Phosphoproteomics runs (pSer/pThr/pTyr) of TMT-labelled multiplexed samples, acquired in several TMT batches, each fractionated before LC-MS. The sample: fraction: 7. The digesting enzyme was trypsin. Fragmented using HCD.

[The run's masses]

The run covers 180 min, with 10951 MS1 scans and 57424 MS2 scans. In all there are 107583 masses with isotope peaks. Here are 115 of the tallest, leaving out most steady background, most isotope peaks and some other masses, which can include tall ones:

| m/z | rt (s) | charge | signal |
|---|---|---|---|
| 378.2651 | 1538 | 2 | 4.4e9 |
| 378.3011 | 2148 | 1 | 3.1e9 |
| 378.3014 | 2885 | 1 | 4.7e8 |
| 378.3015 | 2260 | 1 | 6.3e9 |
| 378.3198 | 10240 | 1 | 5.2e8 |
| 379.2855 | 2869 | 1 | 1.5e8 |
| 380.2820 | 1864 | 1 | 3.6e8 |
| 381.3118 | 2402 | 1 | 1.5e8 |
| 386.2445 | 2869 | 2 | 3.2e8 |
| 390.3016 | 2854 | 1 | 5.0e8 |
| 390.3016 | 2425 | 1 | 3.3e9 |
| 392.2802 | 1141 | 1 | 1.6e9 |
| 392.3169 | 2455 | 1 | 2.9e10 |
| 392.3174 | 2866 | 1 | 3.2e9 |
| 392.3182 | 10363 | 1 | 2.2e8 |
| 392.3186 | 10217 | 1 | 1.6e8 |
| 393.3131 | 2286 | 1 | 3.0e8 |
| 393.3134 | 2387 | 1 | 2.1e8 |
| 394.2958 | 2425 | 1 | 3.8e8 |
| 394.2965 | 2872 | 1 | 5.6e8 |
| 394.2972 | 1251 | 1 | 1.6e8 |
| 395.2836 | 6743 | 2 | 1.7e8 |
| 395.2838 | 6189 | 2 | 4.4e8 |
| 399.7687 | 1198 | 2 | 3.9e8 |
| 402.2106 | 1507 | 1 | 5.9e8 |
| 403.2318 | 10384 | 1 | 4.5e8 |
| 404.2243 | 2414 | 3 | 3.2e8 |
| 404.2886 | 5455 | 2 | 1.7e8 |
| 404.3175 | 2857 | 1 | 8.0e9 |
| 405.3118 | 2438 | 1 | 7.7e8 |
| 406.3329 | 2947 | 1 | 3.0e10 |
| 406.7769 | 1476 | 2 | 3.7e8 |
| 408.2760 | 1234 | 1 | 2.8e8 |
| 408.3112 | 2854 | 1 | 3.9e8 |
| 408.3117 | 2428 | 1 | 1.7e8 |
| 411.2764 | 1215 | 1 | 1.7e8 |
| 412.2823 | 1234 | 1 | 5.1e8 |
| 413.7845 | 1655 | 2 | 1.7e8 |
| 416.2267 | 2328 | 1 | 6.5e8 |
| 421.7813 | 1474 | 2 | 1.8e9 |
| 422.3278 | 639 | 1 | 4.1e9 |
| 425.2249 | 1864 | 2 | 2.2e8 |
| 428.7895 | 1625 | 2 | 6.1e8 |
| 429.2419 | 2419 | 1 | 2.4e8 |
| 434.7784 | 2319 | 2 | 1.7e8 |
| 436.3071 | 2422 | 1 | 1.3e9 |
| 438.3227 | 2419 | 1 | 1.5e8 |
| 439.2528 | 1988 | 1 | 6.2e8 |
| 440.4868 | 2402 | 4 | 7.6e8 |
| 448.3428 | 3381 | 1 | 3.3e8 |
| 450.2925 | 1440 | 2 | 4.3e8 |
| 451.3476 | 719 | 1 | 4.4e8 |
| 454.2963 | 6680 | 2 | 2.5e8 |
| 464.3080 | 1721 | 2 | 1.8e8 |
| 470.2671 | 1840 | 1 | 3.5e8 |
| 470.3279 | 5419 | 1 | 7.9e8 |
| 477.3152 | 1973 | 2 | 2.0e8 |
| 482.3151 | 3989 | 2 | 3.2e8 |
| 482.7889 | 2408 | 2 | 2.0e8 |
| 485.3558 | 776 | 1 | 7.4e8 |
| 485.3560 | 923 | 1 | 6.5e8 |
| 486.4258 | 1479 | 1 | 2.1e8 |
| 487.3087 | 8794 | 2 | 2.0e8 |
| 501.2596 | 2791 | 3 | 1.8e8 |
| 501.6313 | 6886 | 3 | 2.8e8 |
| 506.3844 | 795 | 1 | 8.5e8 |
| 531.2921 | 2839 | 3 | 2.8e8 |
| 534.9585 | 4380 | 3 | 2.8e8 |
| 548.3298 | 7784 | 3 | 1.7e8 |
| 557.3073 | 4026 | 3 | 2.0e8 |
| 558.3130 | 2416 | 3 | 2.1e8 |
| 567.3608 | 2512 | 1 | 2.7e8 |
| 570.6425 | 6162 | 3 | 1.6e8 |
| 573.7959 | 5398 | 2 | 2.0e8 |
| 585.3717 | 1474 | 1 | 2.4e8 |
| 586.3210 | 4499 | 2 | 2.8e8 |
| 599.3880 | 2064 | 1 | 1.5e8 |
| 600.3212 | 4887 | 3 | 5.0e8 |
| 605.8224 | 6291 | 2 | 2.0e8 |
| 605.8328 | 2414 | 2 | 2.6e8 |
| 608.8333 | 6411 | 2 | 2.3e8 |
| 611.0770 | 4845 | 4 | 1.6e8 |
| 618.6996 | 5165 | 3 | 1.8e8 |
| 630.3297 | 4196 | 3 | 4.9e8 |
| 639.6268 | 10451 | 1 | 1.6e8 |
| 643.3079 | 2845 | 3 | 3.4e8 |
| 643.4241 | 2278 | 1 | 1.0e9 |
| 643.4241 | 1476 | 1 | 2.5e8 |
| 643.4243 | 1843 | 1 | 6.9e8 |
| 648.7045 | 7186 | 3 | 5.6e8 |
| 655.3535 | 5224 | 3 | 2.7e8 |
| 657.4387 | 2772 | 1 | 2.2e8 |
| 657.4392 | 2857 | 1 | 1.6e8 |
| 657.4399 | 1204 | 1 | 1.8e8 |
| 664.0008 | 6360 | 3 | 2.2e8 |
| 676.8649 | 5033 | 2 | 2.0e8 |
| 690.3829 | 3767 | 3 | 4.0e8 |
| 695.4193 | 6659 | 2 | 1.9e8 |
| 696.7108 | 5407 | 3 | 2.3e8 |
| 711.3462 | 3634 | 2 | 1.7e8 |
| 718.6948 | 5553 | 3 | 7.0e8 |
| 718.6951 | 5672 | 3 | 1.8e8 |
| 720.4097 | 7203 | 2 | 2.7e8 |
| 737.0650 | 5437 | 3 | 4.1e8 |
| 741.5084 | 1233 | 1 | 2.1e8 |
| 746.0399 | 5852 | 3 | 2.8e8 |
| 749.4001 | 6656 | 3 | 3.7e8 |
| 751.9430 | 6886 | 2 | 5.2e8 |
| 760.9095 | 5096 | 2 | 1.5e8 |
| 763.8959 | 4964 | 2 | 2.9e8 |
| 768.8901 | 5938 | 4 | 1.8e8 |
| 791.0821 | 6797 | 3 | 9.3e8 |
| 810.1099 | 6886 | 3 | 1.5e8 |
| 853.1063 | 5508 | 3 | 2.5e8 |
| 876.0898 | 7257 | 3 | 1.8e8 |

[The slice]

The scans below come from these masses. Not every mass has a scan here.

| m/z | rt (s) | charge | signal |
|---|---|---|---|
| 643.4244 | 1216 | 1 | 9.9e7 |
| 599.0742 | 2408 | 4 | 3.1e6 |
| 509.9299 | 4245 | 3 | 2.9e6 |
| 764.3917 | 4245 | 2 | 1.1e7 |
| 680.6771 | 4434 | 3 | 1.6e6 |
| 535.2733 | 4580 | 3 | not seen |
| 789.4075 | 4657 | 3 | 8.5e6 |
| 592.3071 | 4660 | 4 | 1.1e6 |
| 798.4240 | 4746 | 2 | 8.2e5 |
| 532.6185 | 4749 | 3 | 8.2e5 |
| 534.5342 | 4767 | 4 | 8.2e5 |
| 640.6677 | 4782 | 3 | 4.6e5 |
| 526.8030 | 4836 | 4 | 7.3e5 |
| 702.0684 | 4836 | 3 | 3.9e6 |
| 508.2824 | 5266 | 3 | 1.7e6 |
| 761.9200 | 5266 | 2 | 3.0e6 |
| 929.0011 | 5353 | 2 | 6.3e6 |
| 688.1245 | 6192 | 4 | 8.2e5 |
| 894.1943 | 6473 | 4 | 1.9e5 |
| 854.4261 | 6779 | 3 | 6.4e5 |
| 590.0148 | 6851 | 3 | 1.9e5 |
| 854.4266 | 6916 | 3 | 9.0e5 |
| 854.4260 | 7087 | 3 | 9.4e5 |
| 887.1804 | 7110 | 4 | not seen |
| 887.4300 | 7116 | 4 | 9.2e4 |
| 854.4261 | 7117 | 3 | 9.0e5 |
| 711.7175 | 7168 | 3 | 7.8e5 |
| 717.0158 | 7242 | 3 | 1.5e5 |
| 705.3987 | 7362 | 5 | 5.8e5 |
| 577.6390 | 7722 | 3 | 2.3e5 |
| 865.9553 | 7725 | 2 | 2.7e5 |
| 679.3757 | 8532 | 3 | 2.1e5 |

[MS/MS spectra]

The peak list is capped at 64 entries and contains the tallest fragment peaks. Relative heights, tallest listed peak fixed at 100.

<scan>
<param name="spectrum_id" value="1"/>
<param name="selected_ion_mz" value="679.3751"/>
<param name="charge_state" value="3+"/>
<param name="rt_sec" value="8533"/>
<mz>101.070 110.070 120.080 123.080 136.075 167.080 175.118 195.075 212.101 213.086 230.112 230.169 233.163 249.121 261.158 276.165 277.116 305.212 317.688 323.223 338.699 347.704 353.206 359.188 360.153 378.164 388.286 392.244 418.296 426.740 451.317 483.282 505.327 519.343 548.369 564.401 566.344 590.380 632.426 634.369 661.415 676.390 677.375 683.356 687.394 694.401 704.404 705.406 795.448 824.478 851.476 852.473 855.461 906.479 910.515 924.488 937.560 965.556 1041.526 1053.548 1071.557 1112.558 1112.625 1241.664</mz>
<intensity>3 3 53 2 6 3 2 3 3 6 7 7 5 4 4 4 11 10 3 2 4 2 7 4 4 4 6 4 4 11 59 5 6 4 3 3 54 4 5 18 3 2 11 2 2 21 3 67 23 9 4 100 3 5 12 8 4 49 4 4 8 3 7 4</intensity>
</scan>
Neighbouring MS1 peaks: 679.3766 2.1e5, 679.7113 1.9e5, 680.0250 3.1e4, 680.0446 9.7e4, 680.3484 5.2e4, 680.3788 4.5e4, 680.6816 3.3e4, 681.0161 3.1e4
Assignments: y(1) at 451.317 | y(2) at 566.344 | y(3) at 694.401 | y(3)++ at 347.704 | y(4) at 795.448 | y(5) at 924.488 | y(6) at 1071.557 | b(1) at 392.244 | b(2) at 505.327 | b(3) at 634.369 | b(4) at 705.406 | b(5) at 852.473 | b(6) at 965.556 | b(7) at 1112.625 | b(8) at 1241.664 | y(3)-H2O at 676.390 | y(3)-NH3 at 677.375 | y(3)-H2O++ at 338.699 | y(5)-H2O at 906.479 | y(6)-H2O at 1053.548 | b(4)-H2O at 687.394 | a(5) at 824.478 | a(6) at 937.560 | int(TQ-H2O) at 212.101 | int(TQ) at 230.112 | int(FI-CO) at 233.163 | int(FE-CO) at 249.121 | int(FI) at 261.158 | int(FE) at 277.116 | int(FET-H2O) at 360.153 | int(FET) at 378.164 | Imm-Q at 101.070 | Imm-F at 120.080 | whole tag at 305.212
Rank 1: (+304.21)-SLEAFIFETQDK(+304.21)
Reliability: almost certain

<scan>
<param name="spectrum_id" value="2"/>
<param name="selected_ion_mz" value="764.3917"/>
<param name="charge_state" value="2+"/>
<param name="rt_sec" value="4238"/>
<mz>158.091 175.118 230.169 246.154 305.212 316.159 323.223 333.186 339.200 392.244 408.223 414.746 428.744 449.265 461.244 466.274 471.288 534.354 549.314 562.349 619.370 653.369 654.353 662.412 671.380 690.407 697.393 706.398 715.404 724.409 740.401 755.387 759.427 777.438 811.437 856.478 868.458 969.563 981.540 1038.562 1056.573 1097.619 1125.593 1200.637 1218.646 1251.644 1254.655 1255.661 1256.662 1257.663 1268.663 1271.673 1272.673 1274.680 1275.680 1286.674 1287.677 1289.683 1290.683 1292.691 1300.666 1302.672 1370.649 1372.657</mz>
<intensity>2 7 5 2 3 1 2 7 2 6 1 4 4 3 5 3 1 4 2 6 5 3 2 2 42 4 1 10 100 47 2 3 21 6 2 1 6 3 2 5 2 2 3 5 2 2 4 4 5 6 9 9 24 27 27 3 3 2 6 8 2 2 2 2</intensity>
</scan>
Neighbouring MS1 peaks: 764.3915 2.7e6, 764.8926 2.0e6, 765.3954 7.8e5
Assignments: y(1) at 175.118 | y(2) at 246.154 | y(3) at 333.186 | y(4) at 461.244 | y(6) at 671.380 | b(1) at 392.244 | b(2) at 449.265 | b(3) at 562.349 | b(4) at 619.370 | b(5) at 690.407 | y(1)-NH3 at 158.091 | y(3)-NH3 at 316.159 | y(6)-H2O at 653.369 | y(6)-NH3 at 654.353 | y(7)-H3PO4 at 740.401 | y(8)-H3PO4 at 811.437 | y(9)-H3PO4 at 868.458 | y(10)-H3PO4 at 981.540 | y(11)-H3PO4 at 1038.562 | b(6)-H3PO4 at 759.427 | b(7)-H3PO4 at 856.478 | b(8)-H3PO4 at 969.563 | b(9)-H3PO4 at 1097.619 | a(3) at 534.354 | a(5) at 662.412 | precursor-H3PO4++ at 715.404 | precursor-H2O++ at 755.387 | int(PLQ) at 339.200 | whole tag at 305.212
Rank 1: (+304.21)-SGLGAS(+79.97)PLQSAR
Reliability: almost certain

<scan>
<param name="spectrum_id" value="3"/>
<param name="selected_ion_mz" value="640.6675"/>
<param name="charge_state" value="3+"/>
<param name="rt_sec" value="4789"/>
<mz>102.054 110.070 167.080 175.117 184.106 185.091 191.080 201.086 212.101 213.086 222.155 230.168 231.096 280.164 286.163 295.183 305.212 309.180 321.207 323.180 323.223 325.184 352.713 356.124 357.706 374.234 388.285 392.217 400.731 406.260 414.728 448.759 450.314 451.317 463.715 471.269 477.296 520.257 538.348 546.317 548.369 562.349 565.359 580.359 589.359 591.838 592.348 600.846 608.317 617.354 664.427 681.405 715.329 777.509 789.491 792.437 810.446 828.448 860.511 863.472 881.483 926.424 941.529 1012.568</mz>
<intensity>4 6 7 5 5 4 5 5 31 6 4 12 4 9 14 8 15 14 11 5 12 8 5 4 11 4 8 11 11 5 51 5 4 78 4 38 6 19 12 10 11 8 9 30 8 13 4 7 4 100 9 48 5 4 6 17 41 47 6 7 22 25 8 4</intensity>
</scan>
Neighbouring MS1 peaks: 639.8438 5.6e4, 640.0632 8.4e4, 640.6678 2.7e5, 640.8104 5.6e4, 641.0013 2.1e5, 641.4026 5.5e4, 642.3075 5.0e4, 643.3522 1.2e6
Assignments: y(1) at 451.317 | y(2) at 580.359 | y(3) at 681.405 | y(4) at 810.446 | y(5) at 881.483 | b(1) at 406.260 | b(2) at 477.296 | b(4) at 715.329 | b(6) at 926.424 | y(2)-H2O at 562.349 | y(4)-H2O at 792.437 | y(5)-H2O at 863.472 | b(3)-H3PO4 at 546.317 | b(4)-H3PO4 at 617.354 | b(6)-H3PO4 at 828.448 | b(7)-H3PO4 at 941.529 | b(8)-H3PO4 at 1012.568 | int(PN-CO) at 184.106 | int(AE) at 201.086 | int(PN) at 212.101 | int(ET-H2O) at 213.086 | int(ET) at 231.096 | int(PNL) at 325.184 | Imm-E at 102.054 | whole tag at 305.212
Rank 1: (+304.21)-TAS(+79.97)APNLAETEK(+304.21)
Reliability: almost certain

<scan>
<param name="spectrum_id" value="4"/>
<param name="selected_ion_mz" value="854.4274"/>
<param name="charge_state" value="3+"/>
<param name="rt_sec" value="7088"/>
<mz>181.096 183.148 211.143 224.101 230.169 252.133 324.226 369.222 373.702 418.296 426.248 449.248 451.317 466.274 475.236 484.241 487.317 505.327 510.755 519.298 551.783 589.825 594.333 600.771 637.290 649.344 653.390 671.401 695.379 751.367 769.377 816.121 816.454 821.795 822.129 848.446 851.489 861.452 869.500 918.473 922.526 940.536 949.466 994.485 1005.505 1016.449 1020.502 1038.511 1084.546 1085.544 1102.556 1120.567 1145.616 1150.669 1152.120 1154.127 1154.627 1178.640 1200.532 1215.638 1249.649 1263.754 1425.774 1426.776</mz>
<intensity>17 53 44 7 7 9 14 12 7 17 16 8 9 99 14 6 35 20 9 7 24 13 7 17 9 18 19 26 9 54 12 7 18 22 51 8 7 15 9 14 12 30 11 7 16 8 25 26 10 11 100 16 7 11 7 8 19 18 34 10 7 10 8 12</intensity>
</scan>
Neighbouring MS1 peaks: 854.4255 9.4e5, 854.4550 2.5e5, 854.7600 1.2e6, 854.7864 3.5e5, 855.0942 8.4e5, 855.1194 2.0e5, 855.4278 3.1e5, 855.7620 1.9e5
Assignments: y(3) at 369.222 | y(4) at 466.274 | y(5) at 594.333 | y(6) at 695.379 | y(9) at 1016.449 | y(11) at 1200.532 | y(11)++ at 600.771 | b(1) at 418.296 | b(4) at 769.377 | b(7) at 1038.511 | y(4)-NH3 at 449.248 | y(8)-H3PO4 at 861.452 | y(9)-H3PO4 at 918.473 | y(10)-H3PO4 at 1005.505 | y(11)-H3PO4 at 1102.556 | y(11)-H3PO4++ at 551.783 | y(12)-H3PO4 at 1215.638 | y(14)-H3PO4 at 1425.774 | b(2)-H3PO4 at 487.317 | b(4)-H3PO4 at 671.401 | b(4)-H2O at 751.367 | b(6)-H3PO4 at 869.500 | b(6)-H2O at 949.466 | b(7)-H3PO4 at 940.536 | b(7)-H2O at 1020.502 | b(9)-H3PO4 at 1150.669 | b(10)-H3PO4 at 1263.754 | int(PI-CO) at 183.148 | int(PI) at 211.143 | int(PIL) at 324.226 | y(14)-H3PO4 iso1 at 1426.776
Rank 1: (+304.21)-LS(+79.97)PSPTAPILPSGPS(+79.97)TQPPPR
Reliability: about even
Could also be: (+304.21)-LSPS(+79.97)PTAPILPSGPS(+79.97)TQPPPR [about even]
The fragments leave the site open.

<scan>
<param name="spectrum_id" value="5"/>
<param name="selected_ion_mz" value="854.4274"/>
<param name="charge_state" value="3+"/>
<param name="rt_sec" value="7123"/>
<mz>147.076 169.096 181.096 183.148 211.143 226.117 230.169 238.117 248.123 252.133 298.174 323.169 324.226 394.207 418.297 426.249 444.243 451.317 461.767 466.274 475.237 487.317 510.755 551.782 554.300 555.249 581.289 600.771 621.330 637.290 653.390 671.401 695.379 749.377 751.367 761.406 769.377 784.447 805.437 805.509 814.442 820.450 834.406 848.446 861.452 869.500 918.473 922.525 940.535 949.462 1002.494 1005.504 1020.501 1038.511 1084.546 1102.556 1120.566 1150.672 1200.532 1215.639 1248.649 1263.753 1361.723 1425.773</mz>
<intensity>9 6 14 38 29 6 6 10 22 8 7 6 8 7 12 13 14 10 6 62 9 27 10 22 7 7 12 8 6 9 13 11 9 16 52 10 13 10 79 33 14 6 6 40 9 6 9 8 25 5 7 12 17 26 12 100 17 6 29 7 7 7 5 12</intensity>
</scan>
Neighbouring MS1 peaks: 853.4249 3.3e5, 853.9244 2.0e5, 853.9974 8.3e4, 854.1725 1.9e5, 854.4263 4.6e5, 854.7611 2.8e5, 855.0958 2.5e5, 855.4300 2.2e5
Assignments: y(4) at 466.274 | y(6) at 695.379 | y(11) at 1200.532 | y(11)++ at 600.771 | b(1) at 418.297 | b(4) at 769.377 | b(7) at 1038.511 | b(9) at 1248.649 | b(10) at 1361.723 | y(8)-H3PO4 at 861.452 | y(9)-H3PO4 at 918.473 | y(10)-H3PO4 at 1005.504 | y(11)-H3PO4 at 1102.556 | y(11)-H3PO4++ at 551.782 | y(12)-H3PO4 at 1215.639 | y(14)-H3PO4 at 1425.773 | b(2)-H3PO4 at 487.317 | b(4)-H3PO4 at 671.401 | b(4)-H2O at 751.367 | b(6)-H3PO4 at 869.500 | b(6)-H2O at 949.462 | b(7)-H3PO4 at 940.535 | b(7)-H2O at 1020.501 | b(9)-H3PO4 at 1150.672 | b(10)-H3PO4 at 1263.753 | int(AP) at 169.096 | int(PI-CO) at 183.148 | int(PI) at 211.143 | int(QP) at 226.117 | int(LPS) at 298.174 | int(QPP) at 323.169 | int(PIL) at 324.226
Rank 1: (+304.21)-LS(+79.97)PSPTAPILPSGPS(+79.97)TQPPPR
Reliability: highly likely

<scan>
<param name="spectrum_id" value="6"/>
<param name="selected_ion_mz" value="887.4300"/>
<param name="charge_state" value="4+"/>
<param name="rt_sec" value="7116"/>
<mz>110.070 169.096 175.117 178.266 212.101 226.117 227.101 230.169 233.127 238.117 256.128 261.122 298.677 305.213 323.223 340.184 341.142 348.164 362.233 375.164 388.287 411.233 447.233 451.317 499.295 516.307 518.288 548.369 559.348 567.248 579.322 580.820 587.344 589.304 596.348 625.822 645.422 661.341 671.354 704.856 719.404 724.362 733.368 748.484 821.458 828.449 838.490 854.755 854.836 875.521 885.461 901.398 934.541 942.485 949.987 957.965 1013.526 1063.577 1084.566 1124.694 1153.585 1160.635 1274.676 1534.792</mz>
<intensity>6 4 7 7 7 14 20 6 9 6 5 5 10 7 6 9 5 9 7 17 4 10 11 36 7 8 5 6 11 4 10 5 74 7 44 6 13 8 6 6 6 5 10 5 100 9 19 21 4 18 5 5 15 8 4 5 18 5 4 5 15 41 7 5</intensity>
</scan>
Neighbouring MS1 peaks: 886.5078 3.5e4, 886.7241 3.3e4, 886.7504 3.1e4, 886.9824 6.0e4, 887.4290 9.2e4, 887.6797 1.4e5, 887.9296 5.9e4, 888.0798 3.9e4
Assignments: y(1) at 175.117 | y(4) at 499.295 | y(5) at 596.348 | y(5)++ at 298.677 | y(7) at 821.458 | y(7)++ at 411.233 | y(8) at 934.541 | y(9) at 1063.577 | y(10) at 1160.635 | y(10)++ at 580.820 | y(11) at 1274.676 | y(13) at 1534.792 | b(1) at 362.233 | b(3) at 516.307 | b(4) at 587.344 | b(7) at 828.449 | b(8) at 885.461 | b(9) at 942.485 | b(10) at 1013.526 | b(11) at 1084.566 | y(5)-NH3 at 579.322 | b(12)-H3PO4 at 1153.585 | a(4) at 559.348 | int(AP) at 169.096 | int(NP) at 212.101 | int(PQ) at 226.117 | int(PE) at 227.101 | int(PY-CO) at 233.127 | int(PAS-H2O) at 238.117 | int(PAS) at 256.128 | int(PY) at 261.122 | int(PEL) at 340.184 | int(NPE) at 341.142 | int(PYN) at 375.164 | whole tag at 305.213
Rank 1: (+304.21)-GPGAPGSGGAAS(+79.97)PASGLGYDPYNPELPQPPVQR at M+1
Reliability: almost certain

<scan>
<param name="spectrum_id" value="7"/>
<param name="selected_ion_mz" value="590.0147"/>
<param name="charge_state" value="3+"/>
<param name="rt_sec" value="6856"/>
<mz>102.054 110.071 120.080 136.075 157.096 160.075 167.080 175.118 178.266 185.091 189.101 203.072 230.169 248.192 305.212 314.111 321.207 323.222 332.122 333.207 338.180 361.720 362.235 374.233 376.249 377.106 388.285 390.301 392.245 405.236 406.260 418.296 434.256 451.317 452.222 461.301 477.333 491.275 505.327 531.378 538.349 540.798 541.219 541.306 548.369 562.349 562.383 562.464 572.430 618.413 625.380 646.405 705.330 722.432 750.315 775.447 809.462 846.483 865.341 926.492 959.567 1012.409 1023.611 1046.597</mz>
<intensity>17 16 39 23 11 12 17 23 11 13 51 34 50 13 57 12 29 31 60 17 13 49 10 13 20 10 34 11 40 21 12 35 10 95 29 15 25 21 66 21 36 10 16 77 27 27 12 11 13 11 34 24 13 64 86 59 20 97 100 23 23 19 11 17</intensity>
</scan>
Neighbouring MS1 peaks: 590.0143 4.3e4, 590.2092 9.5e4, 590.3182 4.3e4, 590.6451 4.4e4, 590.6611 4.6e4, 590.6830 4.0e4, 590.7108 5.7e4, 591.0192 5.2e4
Assignments: y(1) at 451.317 | y(2) at 538.349 | y(3) at 625.380 | y(4) at 722.432 | y(4)++ at 361.720 | y(5) at 809.462 | y(5)++ at 405.236 | b(1) at 418.296 | b(2) at 531.378 | b(3) at 646.405 | b(4) at 775.447 | b(5) at 846.483 | b(6) at 959.567 | b(7) at 1046.597 | a(1) at 390.301 | a(3) at 618.413 | Imm-E at 102.054 | whole tag at 305.212
Rank 1: (+304.21)-LLDEALSPSSK(+304.21)
Reliability: almost certain

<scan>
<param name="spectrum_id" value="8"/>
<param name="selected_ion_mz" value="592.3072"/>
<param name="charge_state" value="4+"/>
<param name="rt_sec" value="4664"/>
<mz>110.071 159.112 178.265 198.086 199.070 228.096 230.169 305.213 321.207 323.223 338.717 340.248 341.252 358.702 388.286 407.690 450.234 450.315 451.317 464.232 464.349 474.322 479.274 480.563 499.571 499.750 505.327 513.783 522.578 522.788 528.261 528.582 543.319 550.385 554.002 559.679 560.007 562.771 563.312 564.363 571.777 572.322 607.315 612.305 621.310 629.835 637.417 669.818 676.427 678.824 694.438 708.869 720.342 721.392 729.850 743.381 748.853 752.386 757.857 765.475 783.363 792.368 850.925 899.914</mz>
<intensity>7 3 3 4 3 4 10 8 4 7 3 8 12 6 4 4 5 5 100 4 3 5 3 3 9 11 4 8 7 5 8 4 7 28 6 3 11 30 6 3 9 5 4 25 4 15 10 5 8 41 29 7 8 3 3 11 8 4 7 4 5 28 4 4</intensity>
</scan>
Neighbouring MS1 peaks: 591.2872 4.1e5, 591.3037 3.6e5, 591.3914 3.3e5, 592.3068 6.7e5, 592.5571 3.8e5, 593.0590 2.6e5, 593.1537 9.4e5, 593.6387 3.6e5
Assignments: y(1) at 451.317 | y(2) at 550.385 | y(3) at 637.417 | y(4) at 694.438 | y(5) at 765.475 | b(4)++ at 407.690 | b(5)++ at 464.232 | b(6)++ at 499.750 | b(7)++ at 528.261 | b(8)++ at 571.777 | b(9)++ at 621.310 | b(10)++ at 678.824 | b(12)++ at 757.857 | y(4)-H2O at 676.427 | y(4)-H2O++ at 338.717 | b(4)-H3PO4++ at 358.702 | b(7)-H3PO4++ at 479.274 | b(8)-H3PO4++ at 522.788 | b(8)-H2O++ at 562.771 | b(9)-H3PO4++ at 572.322 | b(9)-H2O++ at 612.305 | b(10)-H3PO4++ at 629.835 | b(10)-H2O++ at 669.818 | b(11)-H2O++ at 720.342 | b(12)-H3PO4++ at 708.869 | b(12)-H2O++ at 748.853 | b(13)-H3PO4++ at 752.386 | b(13)-H2O++ at 792.368 | b(16)-H2O++ at 899.914 | whole tag at 305.213
Rank 1: (+304.21)-RAS(+79.97)DLAGSVDTGSAGSVK(+304.21)
Reliability: highly likely

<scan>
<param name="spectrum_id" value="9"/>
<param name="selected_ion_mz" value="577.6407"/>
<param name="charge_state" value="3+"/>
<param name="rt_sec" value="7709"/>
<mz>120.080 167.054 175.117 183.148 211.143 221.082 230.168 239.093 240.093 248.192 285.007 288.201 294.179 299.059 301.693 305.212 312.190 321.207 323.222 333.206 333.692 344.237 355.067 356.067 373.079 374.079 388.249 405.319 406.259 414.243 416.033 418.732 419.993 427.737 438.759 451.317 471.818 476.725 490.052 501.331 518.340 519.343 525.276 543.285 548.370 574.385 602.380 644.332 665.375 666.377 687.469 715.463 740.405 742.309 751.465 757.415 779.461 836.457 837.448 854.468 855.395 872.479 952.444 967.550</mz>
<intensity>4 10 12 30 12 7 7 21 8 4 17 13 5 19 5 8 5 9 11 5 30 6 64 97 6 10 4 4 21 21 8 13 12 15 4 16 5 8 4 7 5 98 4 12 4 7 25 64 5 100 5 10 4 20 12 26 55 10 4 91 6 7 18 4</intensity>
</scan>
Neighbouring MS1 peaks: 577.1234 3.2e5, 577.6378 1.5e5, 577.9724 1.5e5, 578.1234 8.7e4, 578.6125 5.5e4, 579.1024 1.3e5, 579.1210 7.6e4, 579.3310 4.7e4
Assignments: y(1) at 175.117 | y(2) at 288.201 | y(6) at 742.309 | y(7) at 855.395 | y(8) at 952.444 | y(8)++ at 476.725 | b(1) at 406.259 | b(2) at 519.343 | b(3) at 666.377 | b(4) at 779.461 | y(4)-H3PO4 at 414.243 | y(5)-H3PO4 at 543.285 | y(6)-H3PO4 at 644.332 | y(7)-H3PO4 at 757.415 | y(8)-H3PO4 at 854.468 | y(8)-H3PO4++ at 427.737 | y(9)-H3PO4 at 967.550 | b(2)-H2O at 501.331 | b(3)-CH4SO at 602.380 | b(4)-CH4SO at 715.463 | a(4) at 751.465 | int(LP-CO) at 183.148 | int(LP) at 211.143 | int(PLT-H2O) at 294.179 | int(PLT) at 312.190 | whole tag at 305.212
Rank 1: (+304.21)-TLM(+15.99)LPLTEGS(+79.97)LR
Reliability: almost certain

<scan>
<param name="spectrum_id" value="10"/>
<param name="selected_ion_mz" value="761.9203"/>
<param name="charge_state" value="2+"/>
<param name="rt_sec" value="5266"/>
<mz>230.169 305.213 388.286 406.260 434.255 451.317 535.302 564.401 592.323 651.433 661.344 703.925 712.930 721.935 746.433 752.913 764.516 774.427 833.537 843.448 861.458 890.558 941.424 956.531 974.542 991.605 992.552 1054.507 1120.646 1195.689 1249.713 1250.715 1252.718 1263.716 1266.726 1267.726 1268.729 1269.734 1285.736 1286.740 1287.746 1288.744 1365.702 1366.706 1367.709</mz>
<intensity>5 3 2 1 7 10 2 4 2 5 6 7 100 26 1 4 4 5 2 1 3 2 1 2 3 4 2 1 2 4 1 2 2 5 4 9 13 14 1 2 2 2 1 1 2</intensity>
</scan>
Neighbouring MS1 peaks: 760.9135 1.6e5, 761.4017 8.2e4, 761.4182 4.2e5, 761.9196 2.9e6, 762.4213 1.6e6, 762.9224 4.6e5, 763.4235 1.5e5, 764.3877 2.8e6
Assignments: y(1) at 451.317 | y(2) at 564.401 | y(3) at 651.433 | y(4) at 764.516 | b(1) at 434.255 | b(2) at 535.302 | b(3) at 592.323 | y(5)-H3PO4 at 833.537 | y(6)-H3PO4 at 890.558 | y(7)-H3PO4 at 991.605 | b(4)-H3PO4 at 661.344 | b(5)-H3PO4 at 774.427 | b(6)-H3PO4 at 861.458 | b(6)-H2O at 941.424 | b(7)-H3PO4 at 974.542 | b(7)-H2O at 1054.507 | a(1) at 406.260 | precursor-H3PO4++ at 712.930 | precursor-H2O++ at 752.913 | whole tag at 305.213
Rank 1: (+304.21)-ETGS(+79.97)LSLK(+304.21)
Reliability: almost certain

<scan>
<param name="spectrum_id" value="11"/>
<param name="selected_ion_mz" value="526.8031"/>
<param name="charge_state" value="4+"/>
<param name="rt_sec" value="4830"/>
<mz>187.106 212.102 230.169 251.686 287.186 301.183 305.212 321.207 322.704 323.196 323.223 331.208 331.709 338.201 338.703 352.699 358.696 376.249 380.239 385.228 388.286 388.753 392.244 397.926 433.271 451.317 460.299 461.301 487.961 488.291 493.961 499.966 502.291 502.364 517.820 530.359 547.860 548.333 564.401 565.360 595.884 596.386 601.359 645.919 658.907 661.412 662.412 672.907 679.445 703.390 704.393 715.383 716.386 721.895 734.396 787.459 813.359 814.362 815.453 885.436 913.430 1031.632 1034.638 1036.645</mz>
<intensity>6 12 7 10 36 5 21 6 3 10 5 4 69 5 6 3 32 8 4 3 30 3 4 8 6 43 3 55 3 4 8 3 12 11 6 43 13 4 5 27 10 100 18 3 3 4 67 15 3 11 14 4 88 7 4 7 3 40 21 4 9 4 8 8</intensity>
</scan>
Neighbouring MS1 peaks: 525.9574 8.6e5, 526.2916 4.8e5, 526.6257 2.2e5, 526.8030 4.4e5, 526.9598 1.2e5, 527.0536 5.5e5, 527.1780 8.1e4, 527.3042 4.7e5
Assignments: y(1) at 451.317 | y(2) at 565.360 | y(3) at 662.412 | y(3)++ at 331.709 | y(4)++ at 547.860 | y(5)++ at 596.386 | y(5)+++ at 397.926 | y(6)++ at 645.919 | b(1) at 376.249 | b(2) at 433.271 | b(5) at 814.362 | b(6) at 913.430 | b(8)++ at 721.895 | y(2)-NH3 at 548.333 | y(3)-NH3++ at 323.196 | b(3)-H3PO4 at 502.291 | b(4)-H3PO4 at 601.359 | b(5)-H3PO4 at 716.386 | b(6)-H3PO4 at 815.453 | b(8)-H3PO4++ at 672.907 | a(6) at 885.436 | int(PN) at 212.102 | int(PK(+304.21)-CO) at 502.364 | int(PK(+304.21)) at 530.359 | whole tag at 305.212
Rank 1: (+304.21)-AGS(+79.97)VDVPK(+304.21)PNK(+304.21)
Reliability: almost certain

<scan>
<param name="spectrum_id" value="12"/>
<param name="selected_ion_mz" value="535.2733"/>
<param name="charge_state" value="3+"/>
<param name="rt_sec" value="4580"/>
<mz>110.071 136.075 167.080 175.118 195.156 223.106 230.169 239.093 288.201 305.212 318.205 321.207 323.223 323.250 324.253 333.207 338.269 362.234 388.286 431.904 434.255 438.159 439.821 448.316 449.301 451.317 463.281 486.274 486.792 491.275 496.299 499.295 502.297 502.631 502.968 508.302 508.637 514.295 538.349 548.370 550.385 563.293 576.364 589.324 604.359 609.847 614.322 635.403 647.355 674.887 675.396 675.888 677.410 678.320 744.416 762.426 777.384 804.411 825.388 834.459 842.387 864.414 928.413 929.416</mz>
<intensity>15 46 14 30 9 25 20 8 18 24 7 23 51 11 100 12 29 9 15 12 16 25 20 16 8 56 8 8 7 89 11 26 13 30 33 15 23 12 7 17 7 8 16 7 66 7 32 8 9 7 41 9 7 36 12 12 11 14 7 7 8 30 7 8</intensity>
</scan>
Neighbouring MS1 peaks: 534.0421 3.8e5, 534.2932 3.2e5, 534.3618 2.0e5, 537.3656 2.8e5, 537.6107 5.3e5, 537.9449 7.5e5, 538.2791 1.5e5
Assignments: y(1) at 175.118 | y(2) at 288.201 | y(4) at 563.293 | y(5) at 678.320 | y(7) at 928.413 | b(1) at 362.234 | b(2) at 491.275 | b(3) at 604.359 | b(4) at 675.396 | b(5) at 762.426 | y(4)-CH4SO at 499.295 | y(5)-CH4SO at 614.322 | y(6)-CH4SO at 777.384 | y(7)-CH4SO at 864.414 | b(5)-H2O at 744.416 | a(2) at 463.281 | a(3) at 576.364 | Imm-Y at 136.075 | whole tag at 305.212 | y(7) iso1 at 929.416
Rank 1: (+304.21)-GELASYDM(+15.99)QLR at M+1
Reliability: almost certain

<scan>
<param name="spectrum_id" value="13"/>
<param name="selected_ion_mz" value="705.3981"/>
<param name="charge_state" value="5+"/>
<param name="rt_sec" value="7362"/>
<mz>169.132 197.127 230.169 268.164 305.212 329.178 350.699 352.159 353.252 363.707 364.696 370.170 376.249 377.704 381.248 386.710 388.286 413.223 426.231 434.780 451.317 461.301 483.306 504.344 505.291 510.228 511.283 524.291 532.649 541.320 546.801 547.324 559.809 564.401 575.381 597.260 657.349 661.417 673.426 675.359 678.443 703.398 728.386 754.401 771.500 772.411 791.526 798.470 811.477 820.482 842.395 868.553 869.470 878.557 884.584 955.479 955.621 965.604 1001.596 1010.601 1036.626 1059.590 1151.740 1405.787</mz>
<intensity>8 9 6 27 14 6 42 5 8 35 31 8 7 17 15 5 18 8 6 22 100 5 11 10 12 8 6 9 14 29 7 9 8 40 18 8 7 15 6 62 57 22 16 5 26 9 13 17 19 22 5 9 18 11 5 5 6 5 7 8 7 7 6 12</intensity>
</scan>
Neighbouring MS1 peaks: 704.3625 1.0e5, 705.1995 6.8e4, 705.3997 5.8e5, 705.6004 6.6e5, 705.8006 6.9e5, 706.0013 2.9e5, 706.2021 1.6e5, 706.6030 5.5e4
Assignments: y(1) at 451.317 | y(2) at 564.401 | y(3) at 678.443 | y(4) at 791.526 | y(5) at 878.557 | y(7) at 1036.626 | y(11) at 1405.787 | y(11)++ at 703.398 | b(1) at 376.249 | b(2) at 505.291 | b(11)++ at 869.470 | b(15)++ at 1059.590 | y(3)-NH3 at 661.417 | b(4)-H3PO4 at 675.359 | b(5)-H3PO4 at 772.411 | b(11)-H3PO4++ at 820.482 | b(15)-H3PO4++ at 1010.601 | int(PV-CO) at 169.132 | int(PV) at 197.127 | int(PVA) at 268.164 | int(PGSQ) at 370.170 | int(PVAL) at 381.248 | int(AK(+304.21)) at 504.344 | int(AAK(+304.21)) at 575.381 | int(PVAAK(+304.21)) at 771.500 | int(PPVAAK(+304.21)) at 868.553 | whole tag at 305.212
Rank 1: (+304.21)-AETS(+79.97)PPPVAAK(+304.21)PVALPGSQGTSLNLK(+304.21)
Reliability: more likely than not
Could also be: (+304.21)-AET(+79.97)SPPPVAAK(+304.21)PVALPGSQGTSLNLK(+304.21) [less likely]
The fragments leave the site open.

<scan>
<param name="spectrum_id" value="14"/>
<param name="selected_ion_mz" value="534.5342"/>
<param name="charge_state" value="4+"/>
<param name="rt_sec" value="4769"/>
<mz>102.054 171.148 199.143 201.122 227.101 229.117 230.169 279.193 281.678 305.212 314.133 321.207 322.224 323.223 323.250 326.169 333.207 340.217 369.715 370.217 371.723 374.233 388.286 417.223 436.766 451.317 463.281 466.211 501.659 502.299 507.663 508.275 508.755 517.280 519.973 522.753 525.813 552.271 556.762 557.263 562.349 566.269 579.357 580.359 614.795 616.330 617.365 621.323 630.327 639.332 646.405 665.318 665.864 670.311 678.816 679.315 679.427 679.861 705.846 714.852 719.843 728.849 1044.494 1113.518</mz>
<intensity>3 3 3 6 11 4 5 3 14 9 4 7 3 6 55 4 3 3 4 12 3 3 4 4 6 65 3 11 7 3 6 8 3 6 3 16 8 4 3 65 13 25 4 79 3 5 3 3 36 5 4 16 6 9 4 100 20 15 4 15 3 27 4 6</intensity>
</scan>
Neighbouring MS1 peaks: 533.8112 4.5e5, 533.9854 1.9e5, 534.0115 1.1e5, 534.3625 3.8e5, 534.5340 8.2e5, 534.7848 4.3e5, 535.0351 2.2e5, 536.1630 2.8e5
Assignments: y(1) at 451.317 | y(2) at 580.359 | y(3) at 679.427 | y(3)++ at 340.217 | b(5)++ at 466.211 | b(6) at 1044.494 | b(6)++ at 522.753 | b(7)++ at 566.269 | b(8)++ at 614.795 | b(9)++ at 679.315 | b(10)++ at 728.849 | y(2)-H2O at 562.349 | y(2)-H2O++ at 281.678 | b(3)-H2O at 617.365 | b(5)-H3PO4++ at 417.223 | b(7)-H2O at 1113.518 | b(7)-H3PO4++ at 517.280 | b(7)-H2O++ at 557.263 | b(9)-H3PO4++ at 630.327 | b(9)-H2O++ at 670.311 | b(10)-H3PO4++ at 679.861 | b(10)-H2O++ at 719.843 | int(VV-CO) at 171.148 | int(VV) at 199.143 | int(LS) at 201.122 | int(PE) at 227.101 | int(EV) at 229.117 | int(SPE) at 314.133 | int(PEV) at 326.169 | Imm-E at 102.054 | whole tag at 305.212
Rank 1: (+304.21)-RSSS(+79.97)ELSPEVVEK(+304.21)
Reliability: about even
Could also be: (+304.21)-RSS(+79.97)SELSPEVVEK(+304.21) [less likely]; (+304.21)-RS(+79.97)SSELSPEVVEK(+304.21) [less likely]
The fragments leave the site open.

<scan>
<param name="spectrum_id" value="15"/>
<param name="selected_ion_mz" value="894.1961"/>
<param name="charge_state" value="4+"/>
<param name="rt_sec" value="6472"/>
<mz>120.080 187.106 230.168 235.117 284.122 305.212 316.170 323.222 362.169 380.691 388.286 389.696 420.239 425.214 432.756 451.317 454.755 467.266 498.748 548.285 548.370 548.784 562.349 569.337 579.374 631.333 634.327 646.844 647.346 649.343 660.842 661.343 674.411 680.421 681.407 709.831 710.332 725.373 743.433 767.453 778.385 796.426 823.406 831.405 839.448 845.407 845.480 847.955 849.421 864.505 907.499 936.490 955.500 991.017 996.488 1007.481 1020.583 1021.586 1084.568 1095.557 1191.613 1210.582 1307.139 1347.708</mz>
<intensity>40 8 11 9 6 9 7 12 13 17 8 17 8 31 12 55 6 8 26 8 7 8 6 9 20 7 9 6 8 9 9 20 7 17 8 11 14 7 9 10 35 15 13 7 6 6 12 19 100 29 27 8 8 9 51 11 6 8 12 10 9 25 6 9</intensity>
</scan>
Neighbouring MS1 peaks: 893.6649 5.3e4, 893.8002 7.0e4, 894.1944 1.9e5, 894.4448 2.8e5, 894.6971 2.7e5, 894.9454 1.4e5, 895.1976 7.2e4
Assignments: y(1) at 451.317 | y(2) at 579.374 | y(3) at 680.421 | y(4) at 767.453 | y(5) at 864.505 | y(5)++ at 432.756 | b(1) at 420.239 | b(3) at 649.343 | b(4) at 778.385 | b(5) at 849.421 | b(6) at 996.488 | b(7) at 1095.557 | b(8) at 1210.582 | y(2)-NH3 at 562.349 | y(6)-H3PO4++ at 467.266 | y(10)-H3PO4 at 1347.708 | y(13)-H3PO4++ at 847.955 | y(15)-H3PO4++ at 955.500 | y(16)-H3PO4++ at 991.017 | b(3)-H2O at 631.333 | b(5)-H2O at 831.405 | int(VS) at 187.106 | int(PH) at 235.117 | int(FVD) at 362.169 | int(PHLSAQ) at 634.327 | Imm-F at 120.080 | whole tag at 305.212
Rank 1: (+304.21)-DQTEAFVDVSVASQPHLSAQQS(+79.97)PSTQK(+304.21)
Reliability: highly likely

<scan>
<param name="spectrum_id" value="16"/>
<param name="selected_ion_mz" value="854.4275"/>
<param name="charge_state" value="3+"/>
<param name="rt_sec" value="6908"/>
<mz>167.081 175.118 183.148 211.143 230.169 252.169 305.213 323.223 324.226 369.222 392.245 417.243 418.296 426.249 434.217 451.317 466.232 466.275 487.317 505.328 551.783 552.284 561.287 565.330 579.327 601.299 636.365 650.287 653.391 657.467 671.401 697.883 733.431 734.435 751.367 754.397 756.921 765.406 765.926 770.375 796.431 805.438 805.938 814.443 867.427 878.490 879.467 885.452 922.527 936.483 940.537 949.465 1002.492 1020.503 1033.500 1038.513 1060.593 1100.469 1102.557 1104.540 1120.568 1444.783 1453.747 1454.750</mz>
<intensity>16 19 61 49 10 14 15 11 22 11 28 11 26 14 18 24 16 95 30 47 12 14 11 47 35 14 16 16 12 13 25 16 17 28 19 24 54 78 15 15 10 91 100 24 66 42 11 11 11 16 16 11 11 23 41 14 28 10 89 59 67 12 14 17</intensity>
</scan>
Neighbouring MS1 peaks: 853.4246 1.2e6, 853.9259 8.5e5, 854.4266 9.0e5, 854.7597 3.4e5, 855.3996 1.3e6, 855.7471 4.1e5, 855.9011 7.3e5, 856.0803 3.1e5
Same precursor as scan 5, but 4 min earlier. A modification may sit on another residue here, which would move the fragments between the two sites. Shared peaks include that scan's b(1), b(7) and y(4).
Assignments: y(1) at 175.118 | y(3) at 369.222 | y(4) at 466.275 | y(8) at 879.467 | y(9) at 936.483 | b(1) at 418.296 | b(2) at 505.328 | b(7) at 1038.513 | y(11)-H3PO4 at 1102.557 | y(11)-H3PO4++ at 551.783 | b(2)-H2O at 487.317 | b(4)-H3PO4 at 671.401 | b(4)-H2O at 751.367 | b(6)-H2O at 949.465 | b(7)-H3PO4 at 940.537 | b(7)-H2O at 1020.503 | int(PIL) at 324.226 | whole tag at 305.213 | y(11)-H3PO4++ iso1 at 552.284
Rank 1: (+304.21)-LSPS(+79.97)PTAPILPS(+79.97)GPSTQPPPR
Reliability: highly likely
Could also be: (+304.21)-LS(+79.97)PSPTAPILPS(+79.97)GPSTQPPPR [less likely]
The fragments leave the site open.

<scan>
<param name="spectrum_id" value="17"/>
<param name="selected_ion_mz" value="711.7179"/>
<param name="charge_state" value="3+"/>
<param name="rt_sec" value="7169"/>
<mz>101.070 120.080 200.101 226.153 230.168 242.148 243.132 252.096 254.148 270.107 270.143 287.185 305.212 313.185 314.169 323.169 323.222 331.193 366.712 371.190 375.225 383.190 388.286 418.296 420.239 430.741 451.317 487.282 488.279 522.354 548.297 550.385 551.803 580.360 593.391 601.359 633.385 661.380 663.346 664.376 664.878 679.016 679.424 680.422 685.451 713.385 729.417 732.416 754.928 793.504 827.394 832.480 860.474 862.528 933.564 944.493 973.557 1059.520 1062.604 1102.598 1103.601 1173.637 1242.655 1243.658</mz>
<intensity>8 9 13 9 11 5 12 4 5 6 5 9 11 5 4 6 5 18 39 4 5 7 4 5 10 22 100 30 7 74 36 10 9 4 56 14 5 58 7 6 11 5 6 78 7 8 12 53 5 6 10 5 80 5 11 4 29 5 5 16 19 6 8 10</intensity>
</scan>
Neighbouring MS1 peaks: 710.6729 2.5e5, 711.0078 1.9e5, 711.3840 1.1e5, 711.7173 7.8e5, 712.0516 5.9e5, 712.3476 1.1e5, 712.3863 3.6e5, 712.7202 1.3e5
Assignments: y(1) at 451.317 | y(2) at 522.354 | y(3) at 593.391 | y(4) at 680.422 | y(5) at 793.504 | b(1) at 420.239 | b(2) at 548.297 | b(3) at 661.380 | b(4) at 732.416 | b(5) at 860.474 | b(6) at 973.557 | b(7) at 1102.598 | b(8) at 1173.637 | y(6)-H3PO4 at 862.528 | y(7)-H3PO4 at 933.564 | y(8)-H3PO4 at 1062.604 | b(9)-H3PO4 at 1242.655 | a(3) at 633.385 | a(5) at 832.480 | int(AQ) at 200.101 | int(QI) at 242.148 | int(LE) at 243.132 | int(QIA) at 313.185 | int(LEA) at 314.169 | int(QLE) at 371.190 | Imm-Q at 101.070 | whole tag at 305.212 | b(7) iso1 at 1103.601 | b(9)-H3PO4 iso1 at 1243.658
Rank 1: (+304.21)-DQIAQLEAS(+79.97)LSAAK(+304.21)
Reliability: almost certain

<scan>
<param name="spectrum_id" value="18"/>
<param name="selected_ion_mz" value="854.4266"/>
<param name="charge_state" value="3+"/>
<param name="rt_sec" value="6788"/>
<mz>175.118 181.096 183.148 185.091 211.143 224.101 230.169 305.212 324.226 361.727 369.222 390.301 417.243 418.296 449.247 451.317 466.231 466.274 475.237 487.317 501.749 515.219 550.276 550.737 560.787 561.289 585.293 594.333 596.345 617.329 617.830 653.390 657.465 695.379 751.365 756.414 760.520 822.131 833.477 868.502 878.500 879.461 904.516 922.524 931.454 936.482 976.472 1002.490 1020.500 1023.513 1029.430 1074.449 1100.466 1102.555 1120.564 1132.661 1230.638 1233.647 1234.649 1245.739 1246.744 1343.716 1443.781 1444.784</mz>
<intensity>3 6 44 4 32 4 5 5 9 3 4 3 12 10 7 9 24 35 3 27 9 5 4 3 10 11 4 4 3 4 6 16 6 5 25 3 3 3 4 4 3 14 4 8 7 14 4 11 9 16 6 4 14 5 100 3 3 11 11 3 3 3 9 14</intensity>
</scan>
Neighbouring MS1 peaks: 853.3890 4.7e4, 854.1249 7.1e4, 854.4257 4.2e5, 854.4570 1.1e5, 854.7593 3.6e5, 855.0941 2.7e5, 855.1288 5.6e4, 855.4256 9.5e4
The same precursor as scan 5, but 6 min earlier. A modification may sit on another residue here, which would move the fragments between the two sites. The peaks in common include scan 5's b(1), y(4) and y(6).
Assignments: y(1) at 175.118 | y(3) at 369.222 | y(4) at 466.274 | y(5) at 594.333 | y(6) at 695.379 | y(8) at 879.461 | y(9) at 936.482 | y(10) at 1023.513 | y(11) at 1120.564 | y(11)++ at 560.787 | y(12) at 1233.647 | y(12)++ at 617.329 | y(14) at 1443.781 | b(1) at 418.296 | b(2) at 585.293 | y(4)-NH3 at 449.247 | y(11)-H2O at 1102.555 | y(18)-H2O++ at 931.454 | b(2)-H3PO4 at 487.317 | b(4)-H3PO4 at 751.365 | b(6)-H2O at 1029.430 | b(7)-H3PO4 at 1020.500 | b(7)-H2O at 1100.466 | b(9)-H3PO4 at 1230.638 | b(10)-H3PO4 at 1343.716 | a(1) at 390.301 | int(PI-CO) at 183.148 | int(PS) at 185.091 | int(PI) at 211.143 | int(PIL) at 324.226 | whole tag at 305.212 | y(11)++ iso1 at 561.289 | y(12)++ iso1 at 617.830 | y(12) iso1 at 1234.649 | y(14) iso1 at 1444.784
Rank 1: (+304.21)-LS(+79.97)PS(+79.97)PTAPILPSGPSTQPPPR
Reliability: almost certain

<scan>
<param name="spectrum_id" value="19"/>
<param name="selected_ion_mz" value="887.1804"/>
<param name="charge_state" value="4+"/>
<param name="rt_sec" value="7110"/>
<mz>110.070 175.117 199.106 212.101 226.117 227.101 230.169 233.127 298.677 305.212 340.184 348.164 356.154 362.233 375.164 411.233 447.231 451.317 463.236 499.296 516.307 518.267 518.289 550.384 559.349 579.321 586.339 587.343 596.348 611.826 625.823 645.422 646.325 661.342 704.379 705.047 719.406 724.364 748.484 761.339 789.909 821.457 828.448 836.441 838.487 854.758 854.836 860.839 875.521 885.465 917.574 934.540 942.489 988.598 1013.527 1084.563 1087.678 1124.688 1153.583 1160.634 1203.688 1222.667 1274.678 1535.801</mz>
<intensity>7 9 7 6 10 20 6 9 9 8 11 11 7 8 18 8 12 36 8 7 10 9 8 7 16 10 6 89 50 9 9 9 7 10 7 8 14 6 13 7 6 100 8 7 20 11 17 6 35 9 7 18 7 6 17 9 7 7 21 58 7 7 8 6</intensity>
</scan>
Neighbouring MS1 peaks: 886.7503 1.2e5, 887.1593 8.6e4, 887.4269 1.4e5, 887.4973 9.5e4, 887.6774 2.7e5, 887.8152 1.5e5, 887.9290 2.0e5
Assignments: y(1) at 175.117 | y(4) at 499.296 | y(5) at 596.348 | y(5)++ at 298.677 | y(7) at 821.457 | y(7)++ at 411.233 | y(8) at 934.540 | y(10) at 1160.634 | y(11) at 1274.678 | b(1) at 362.233 | b(3) at 516.307 | b(4) at 587.343 | b(7) at 828.448 | b(8) at 885.465 | b(9) at 942.489 | b(10) at 1013.527 | b(11) at 1084.563 | y(5)-NH3 at 579.321 | b(12)-H3PO4 at 1153.583 | a(4) at 559.349 | int(PE-CO) at 199.106 | int(NP) at 212.101 | int(PQ) at 226.117 | int(PE) at 227.101 | int(PEL) at 340.184 | int(PGSGG) at 356.154 | int(PYN) at 375.164 | whole tag at 305.212
Rank 1: (+304.21)-GPGAPGSGGAAS(+79.97)PASGLGYDPYNPELPQPPVQR
Reliability: highly likely

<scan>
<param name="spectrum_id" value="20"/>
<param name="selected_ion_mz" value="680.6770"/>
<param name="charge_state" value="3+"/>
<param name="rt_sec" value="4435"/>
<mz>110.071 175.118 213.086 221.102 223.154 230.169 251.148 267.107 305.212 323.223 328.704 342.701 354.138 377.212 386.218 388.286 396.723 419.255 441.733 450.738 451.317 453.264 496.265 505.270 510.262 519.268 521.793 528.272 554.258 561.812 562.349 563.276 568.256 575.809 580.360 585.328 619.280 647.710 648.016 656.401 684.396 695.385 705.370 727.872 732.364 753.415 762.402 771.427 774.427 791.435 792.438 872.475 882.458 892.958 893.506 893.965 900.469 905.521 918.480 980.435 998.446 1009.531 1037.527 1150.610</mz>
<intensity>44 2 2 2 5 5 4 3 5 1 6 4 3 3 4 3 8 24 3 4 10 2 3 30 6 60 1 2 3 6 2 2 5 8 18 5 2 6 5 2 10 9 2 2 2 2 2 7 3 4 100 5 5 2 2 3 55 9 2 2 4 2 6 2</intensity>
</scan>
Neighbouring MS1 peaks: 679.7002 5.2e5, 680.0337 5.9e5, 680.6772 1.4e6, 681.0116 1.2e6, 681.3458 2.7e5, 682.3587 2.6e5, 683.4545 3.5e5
Assignments: y(1) at 451.317 | y(2) at 580.360 | y(3) at 695.385 | y(4) at 792.438 | y(4)++ at 396.723 | y(5) at 905.521 | y(5)++ at 453.264 | y(6)++ at 521.793 | b(1) at 419.255 | b(6) at 998.446 | b(7)++ at 568.256 | y(2)-H2O at 562.349 | y(4)-H2O at 774.427 | y(11)-H3PO4++ at 762.402 | b(3)-H3PO4 at 585.328 | b(4)-H3PO4 at 684.396 | b(5)-H3PO4 at 771.427 | b(6)-H3PO4 at 900.469 | b(6)-H2O at 980.435 | b(7)-H3PO4 at 1037.527 | b(7)-H3PO4++ at 519.268 | b(8)-H3PO4 at 1150.610 | b(8)-H3PO4++ at 575.809 | precursor-H3PO4+++ at 648.016 | int(PD) at 213.086 | int(HL-CO) at 223.154 | int(HL) at 251.148 | int(EH) at 267.107 | int(SEH) at 354.138 | Imm-H at 110.071 | whole tag at 305.212
Rank 1: (+304.21)-NPS(+79.97)VSEHLPDEK(+304.21)
Reliability: highly likely

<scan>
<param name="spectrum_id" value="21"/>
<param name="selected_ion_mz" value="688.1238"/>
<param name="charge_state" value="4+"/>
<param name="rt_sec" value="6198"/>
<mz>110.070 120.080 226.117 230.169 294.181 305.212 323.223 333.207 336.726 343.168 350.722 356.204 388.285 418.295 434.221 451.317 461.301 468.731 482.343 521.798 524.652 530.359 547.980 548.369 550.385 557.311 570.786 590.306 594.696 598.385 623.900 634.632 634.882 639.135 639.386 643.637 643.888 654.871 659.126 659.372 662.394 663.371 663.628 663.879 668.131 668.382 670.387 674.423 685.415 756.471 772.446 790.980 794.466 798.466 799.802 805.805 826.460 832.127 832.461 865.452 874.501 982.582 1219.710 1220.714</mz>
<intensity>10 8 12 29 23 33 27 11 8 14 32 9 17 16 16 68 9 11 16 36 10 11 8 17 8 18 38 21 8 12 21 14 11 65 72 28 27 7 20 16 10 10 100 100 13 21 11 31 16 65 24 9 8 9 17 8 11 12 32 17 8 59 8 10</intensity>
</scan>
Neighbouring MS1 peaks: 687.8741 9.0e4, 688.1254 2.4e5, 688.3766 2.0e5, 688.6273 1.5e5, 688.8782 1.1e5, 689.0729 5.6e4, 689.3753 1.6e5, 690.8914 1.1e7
Assignments: y(1) at 451.317 | y(2) at 598.385 | y(3) at 685.415 | y(4) at 772.446 | y(6) at 982.582 | y(8)++ at 756.471 | b(3)++ at 343.168 | y(9)-H3PO4++ at 790.980 | b(3)-H3PO4++ at 294.181 | b(4)-H3PO4++ at 350.722 | b(5)-H2O++ at 434.221 | b(6)-H3PO4 at 874.501 | b(8)-H3PO4++ at 570.786 | precursor-H3PO4++++ at 663.628 | Imm-F at 120.080 | whole tag at 305.212 | precursor-H3PO4++++ iso1 at 663.879
Rank 1: (+304.21)-RGS(+79.97)ISSVS(+79.97)PK(+304.21)PLSSFK(+304.21)
Reliability: highly likely

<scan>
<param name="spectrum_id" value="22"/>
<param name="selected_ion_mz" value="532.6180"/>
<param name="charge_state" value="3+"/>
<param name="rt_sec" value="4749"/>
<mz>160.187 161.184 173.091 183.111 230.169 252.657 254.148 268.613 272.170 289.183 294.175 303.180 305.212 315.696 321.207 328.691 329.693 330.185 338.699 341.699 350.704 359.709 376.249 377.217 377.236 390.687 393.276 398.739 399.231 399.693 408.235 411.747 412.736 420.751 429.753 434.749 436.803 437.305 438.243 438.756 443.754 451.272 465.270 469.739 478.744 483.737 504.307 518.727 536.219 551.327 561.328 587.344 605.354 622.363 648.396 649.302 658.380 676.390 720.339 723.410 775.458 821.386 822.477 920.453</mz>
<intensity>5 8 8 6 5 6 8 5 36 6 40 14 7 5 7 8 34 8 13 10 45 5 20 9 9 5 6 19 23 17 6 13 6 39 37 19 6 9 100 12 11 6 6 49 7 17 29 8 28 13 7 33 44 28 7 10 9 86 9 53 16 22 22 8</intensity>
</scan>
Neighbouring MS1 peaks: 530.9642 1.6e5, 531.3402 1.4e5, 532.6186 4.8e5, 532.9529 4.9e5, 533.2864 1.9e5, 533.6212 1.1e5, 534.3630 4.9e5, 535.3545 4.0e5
Assignments: y(2) at 272.170 | y(4) at 536.219 | y(4)++ at 268.613 | y(5) at 649.302 | y(6) at 720.339 | y(7) at 821.386 | y(8) at 920.453 | b(1) at 376.249 | b(2) at 504.307 | b(3) at 605.354 | b(4) at 676.390 | b(5) at 775.458 | y(4)-H3PO4 at 438.243 | y(5)-H3PO4 at 551.327 | y(6)-H3PO4 at 622.363 | y(7)-H3PO4 at 723.410 | y(8)-H3PO4 at 822.477 | y(8)-H3PO4++ at 411.747 | b(3)-H2O at 587.344 | b(4)-H2O at 658.380 | a(4) at 648.396 | int(TA) at 173.091 | whole tag at 305.212
Rank 1: (+304.21)-AQTAVTALPS(+79.97)PR
Reliability: almost certain

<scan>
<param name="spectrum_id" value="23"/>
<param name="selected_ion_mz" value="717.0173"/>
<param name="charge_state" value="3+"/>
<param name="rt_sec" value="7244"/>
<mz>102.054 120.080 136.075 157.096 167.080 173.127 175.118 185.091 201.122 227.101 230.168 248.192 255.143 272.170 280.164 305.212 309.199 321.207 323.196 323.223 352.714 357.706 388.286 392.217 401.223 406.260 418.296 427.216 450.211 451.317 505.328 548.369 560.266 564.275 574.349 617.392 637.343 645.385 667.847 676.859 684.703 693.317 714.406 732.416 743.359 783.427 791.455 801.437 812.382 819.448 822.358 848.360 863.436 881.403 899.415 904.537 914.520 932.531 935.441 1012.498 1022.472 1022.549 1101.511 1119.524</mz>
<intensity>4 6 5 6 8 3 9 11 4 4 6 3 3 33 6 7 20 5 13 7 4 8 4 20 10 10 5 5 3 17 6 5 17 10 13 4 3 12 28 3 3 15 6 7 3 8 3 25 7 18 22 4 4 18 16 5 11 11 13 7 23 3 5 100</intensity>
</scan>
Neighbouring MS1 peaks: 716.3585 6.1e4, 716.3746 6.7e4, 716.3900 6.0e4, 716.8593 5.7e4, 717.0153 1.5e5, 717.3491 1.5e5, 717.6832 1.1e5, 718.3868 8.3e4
Assignments: y(1) at 175.118 | y(2) at 272.170 | y(4) at 564.275 | y(5) at 693.317 | y(6) at 822.358 | y(7) at 935.441 | y(8) at 1022.472 | y(9) at 1119.524 | y(9)++ at 560.266 | b(1) at 406.260 | b(2) at 505.328 | b(4) at 743.359 | y(2)-NH3 at 255.143 | y(9)-H2O at 1101.511 | b(3)-H3PO4 at 574.349 | b(4)-H3PO4 at 645.385 | b(5)-H3PO4 at 732.416 | b(5)-H2O at 812.382 | b(6)-H3PO4 at 819.448 | b(6)-H2O at 899.415 | b(7)-H3PO4 at 932.531 | b(7)-H2O at 1012.498 | int(PS-CO) at 157.096 | int(PS-H2O) at 167.080 | int(SL-CO) at 173.127 | int(PS) at 185.091 | int(SL) at 201.122 | int(EP) at 227.101 | int(PSLE) at 427.216 | Imm-E at 102.054 | Imm-Y at 136.075 | whole tag at 305.212
Rank 1: (+304.21)-TVS(+79.97)ASSLPSLEEYEPR
Reliability: almost certain

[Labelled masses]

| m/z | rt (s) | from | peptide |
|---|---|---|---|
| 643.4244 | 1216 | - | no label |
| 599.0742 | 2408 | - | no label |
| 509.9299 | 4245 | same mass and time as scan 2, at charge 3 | (+304.21)-SGLGAS(+79.97)PLQSAR |
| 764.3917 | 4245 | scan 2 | (+304.21)-SGLGAS(+79.97)PLQSAR |
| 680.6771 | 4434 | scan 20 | (+304.21)-NPS(+79.97)VSEHLPDEK(+304.21) |
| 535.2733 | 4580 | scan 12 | (+304.21)-GELASYDM(+15.99)QLR at M+1 |
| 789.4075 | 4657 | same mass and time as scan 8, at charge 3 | (+304.21)-RAS(+79.97)DLAGSVDTGSAGSVK(+304.21) |
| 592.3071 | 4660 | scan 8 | (+304.21)-RAS(+79.97)DLAGSVDTGSAGSVK(+304.21) |
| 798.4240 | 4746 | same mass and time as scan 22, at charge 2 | (+304.21)-AQTAVTALPS(+79.97)PR |
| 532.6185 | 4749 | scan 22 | (+304.21)-AQTAVTALPS(+79.97)PR |
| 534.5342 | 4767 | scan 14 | (+304.21)-RSSS(+79.97)ELSPEVVEK(+304.21) (site uncertain) |
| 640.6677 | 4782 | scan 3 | (+304.21)-TAS(+79.97)APNLAETEK(+304.21) |
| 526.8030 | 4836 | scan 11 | (+304.21)-AGS(+79.97)VDVPK(+304.21)PNK(+304.21) |
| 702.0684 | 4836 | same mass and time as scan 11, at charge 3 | (+304.21)-AGS(+79.97)VDVPK(+304.21)PNK(+304.21) |
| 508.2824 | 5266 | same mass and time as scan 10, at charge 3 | (+304.21)-ETGS(+79.97)LSLK(+304.21) |
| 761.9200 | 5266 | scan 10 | (+304.21)-ETGS(+79.97)LSLK(+304.21) |
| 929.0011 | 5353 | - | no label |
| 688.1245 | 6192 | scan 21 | (+304.21)-RGS(+79.97)ISSVS(+79.97)PK(+304.21)PLSSFK(+304.21) |
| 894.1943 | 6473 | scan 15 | (+304.21)-DQTEAFVDVSVASQPHLSAQQS(+79.97)PSTQK(+304.21) |
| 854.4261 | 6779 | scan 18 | (+304.21)-LS(+79.97)PS(+79.97)PTAPILPSGPSTQPPPR |
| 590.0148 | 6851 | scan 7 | (+304.21)-LLDEALSPSSK(+304.21) |
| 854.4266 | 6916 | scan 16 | (+304.21)-LSPS(+79.97)PTAPILPS(+79.97)GPSTQPPPR (site uncertain) |
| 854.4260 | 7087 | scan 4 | (+304.21)-LS(+79.97)PSPTAPILPSGPS(+79.97)TQPPPR (site uncertain) |
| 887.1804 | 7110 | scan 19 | (+304.21)-GPGAPGSGGAAS(+79.97)PASGLGYDPYNPELPQPPVQR |
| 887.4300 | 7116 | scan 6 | (+304.21)-GPGAPGSGGAAS(+79.97)PASGLGYDPYNPELPQPPVQR at M+1 |
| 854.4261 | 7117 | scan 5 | (+304.21)-LS(+79.97)PSPTAPILPSGPS(+79.97)TQPPPR |
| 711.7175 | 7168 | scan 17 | (+304.21)-DQIAQLEAS(+79.97)LSAAK(+304.21) |
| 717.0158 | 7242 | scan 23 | (+304.21)-TVS(+79.97)ASSLPSLEEYEPR |
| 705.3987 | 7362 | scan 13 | (+304.21)-AETS(+79.97)PPPVAAK(+304.21)PVALPGSQGTSLNLK(+304.21) (site uncertain) |
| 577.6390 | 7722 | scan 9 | (+304.21)-TLM(+15.99)LPLTEGS(+79.97)LR |
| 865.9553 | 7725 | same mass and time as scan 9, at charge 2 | (+304.21)-TLM(+15.99)LPLTEGS(+79.97)LR |
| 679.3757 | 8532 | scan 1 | (+304.21)-SLEAFIFETQDK(+304.21) |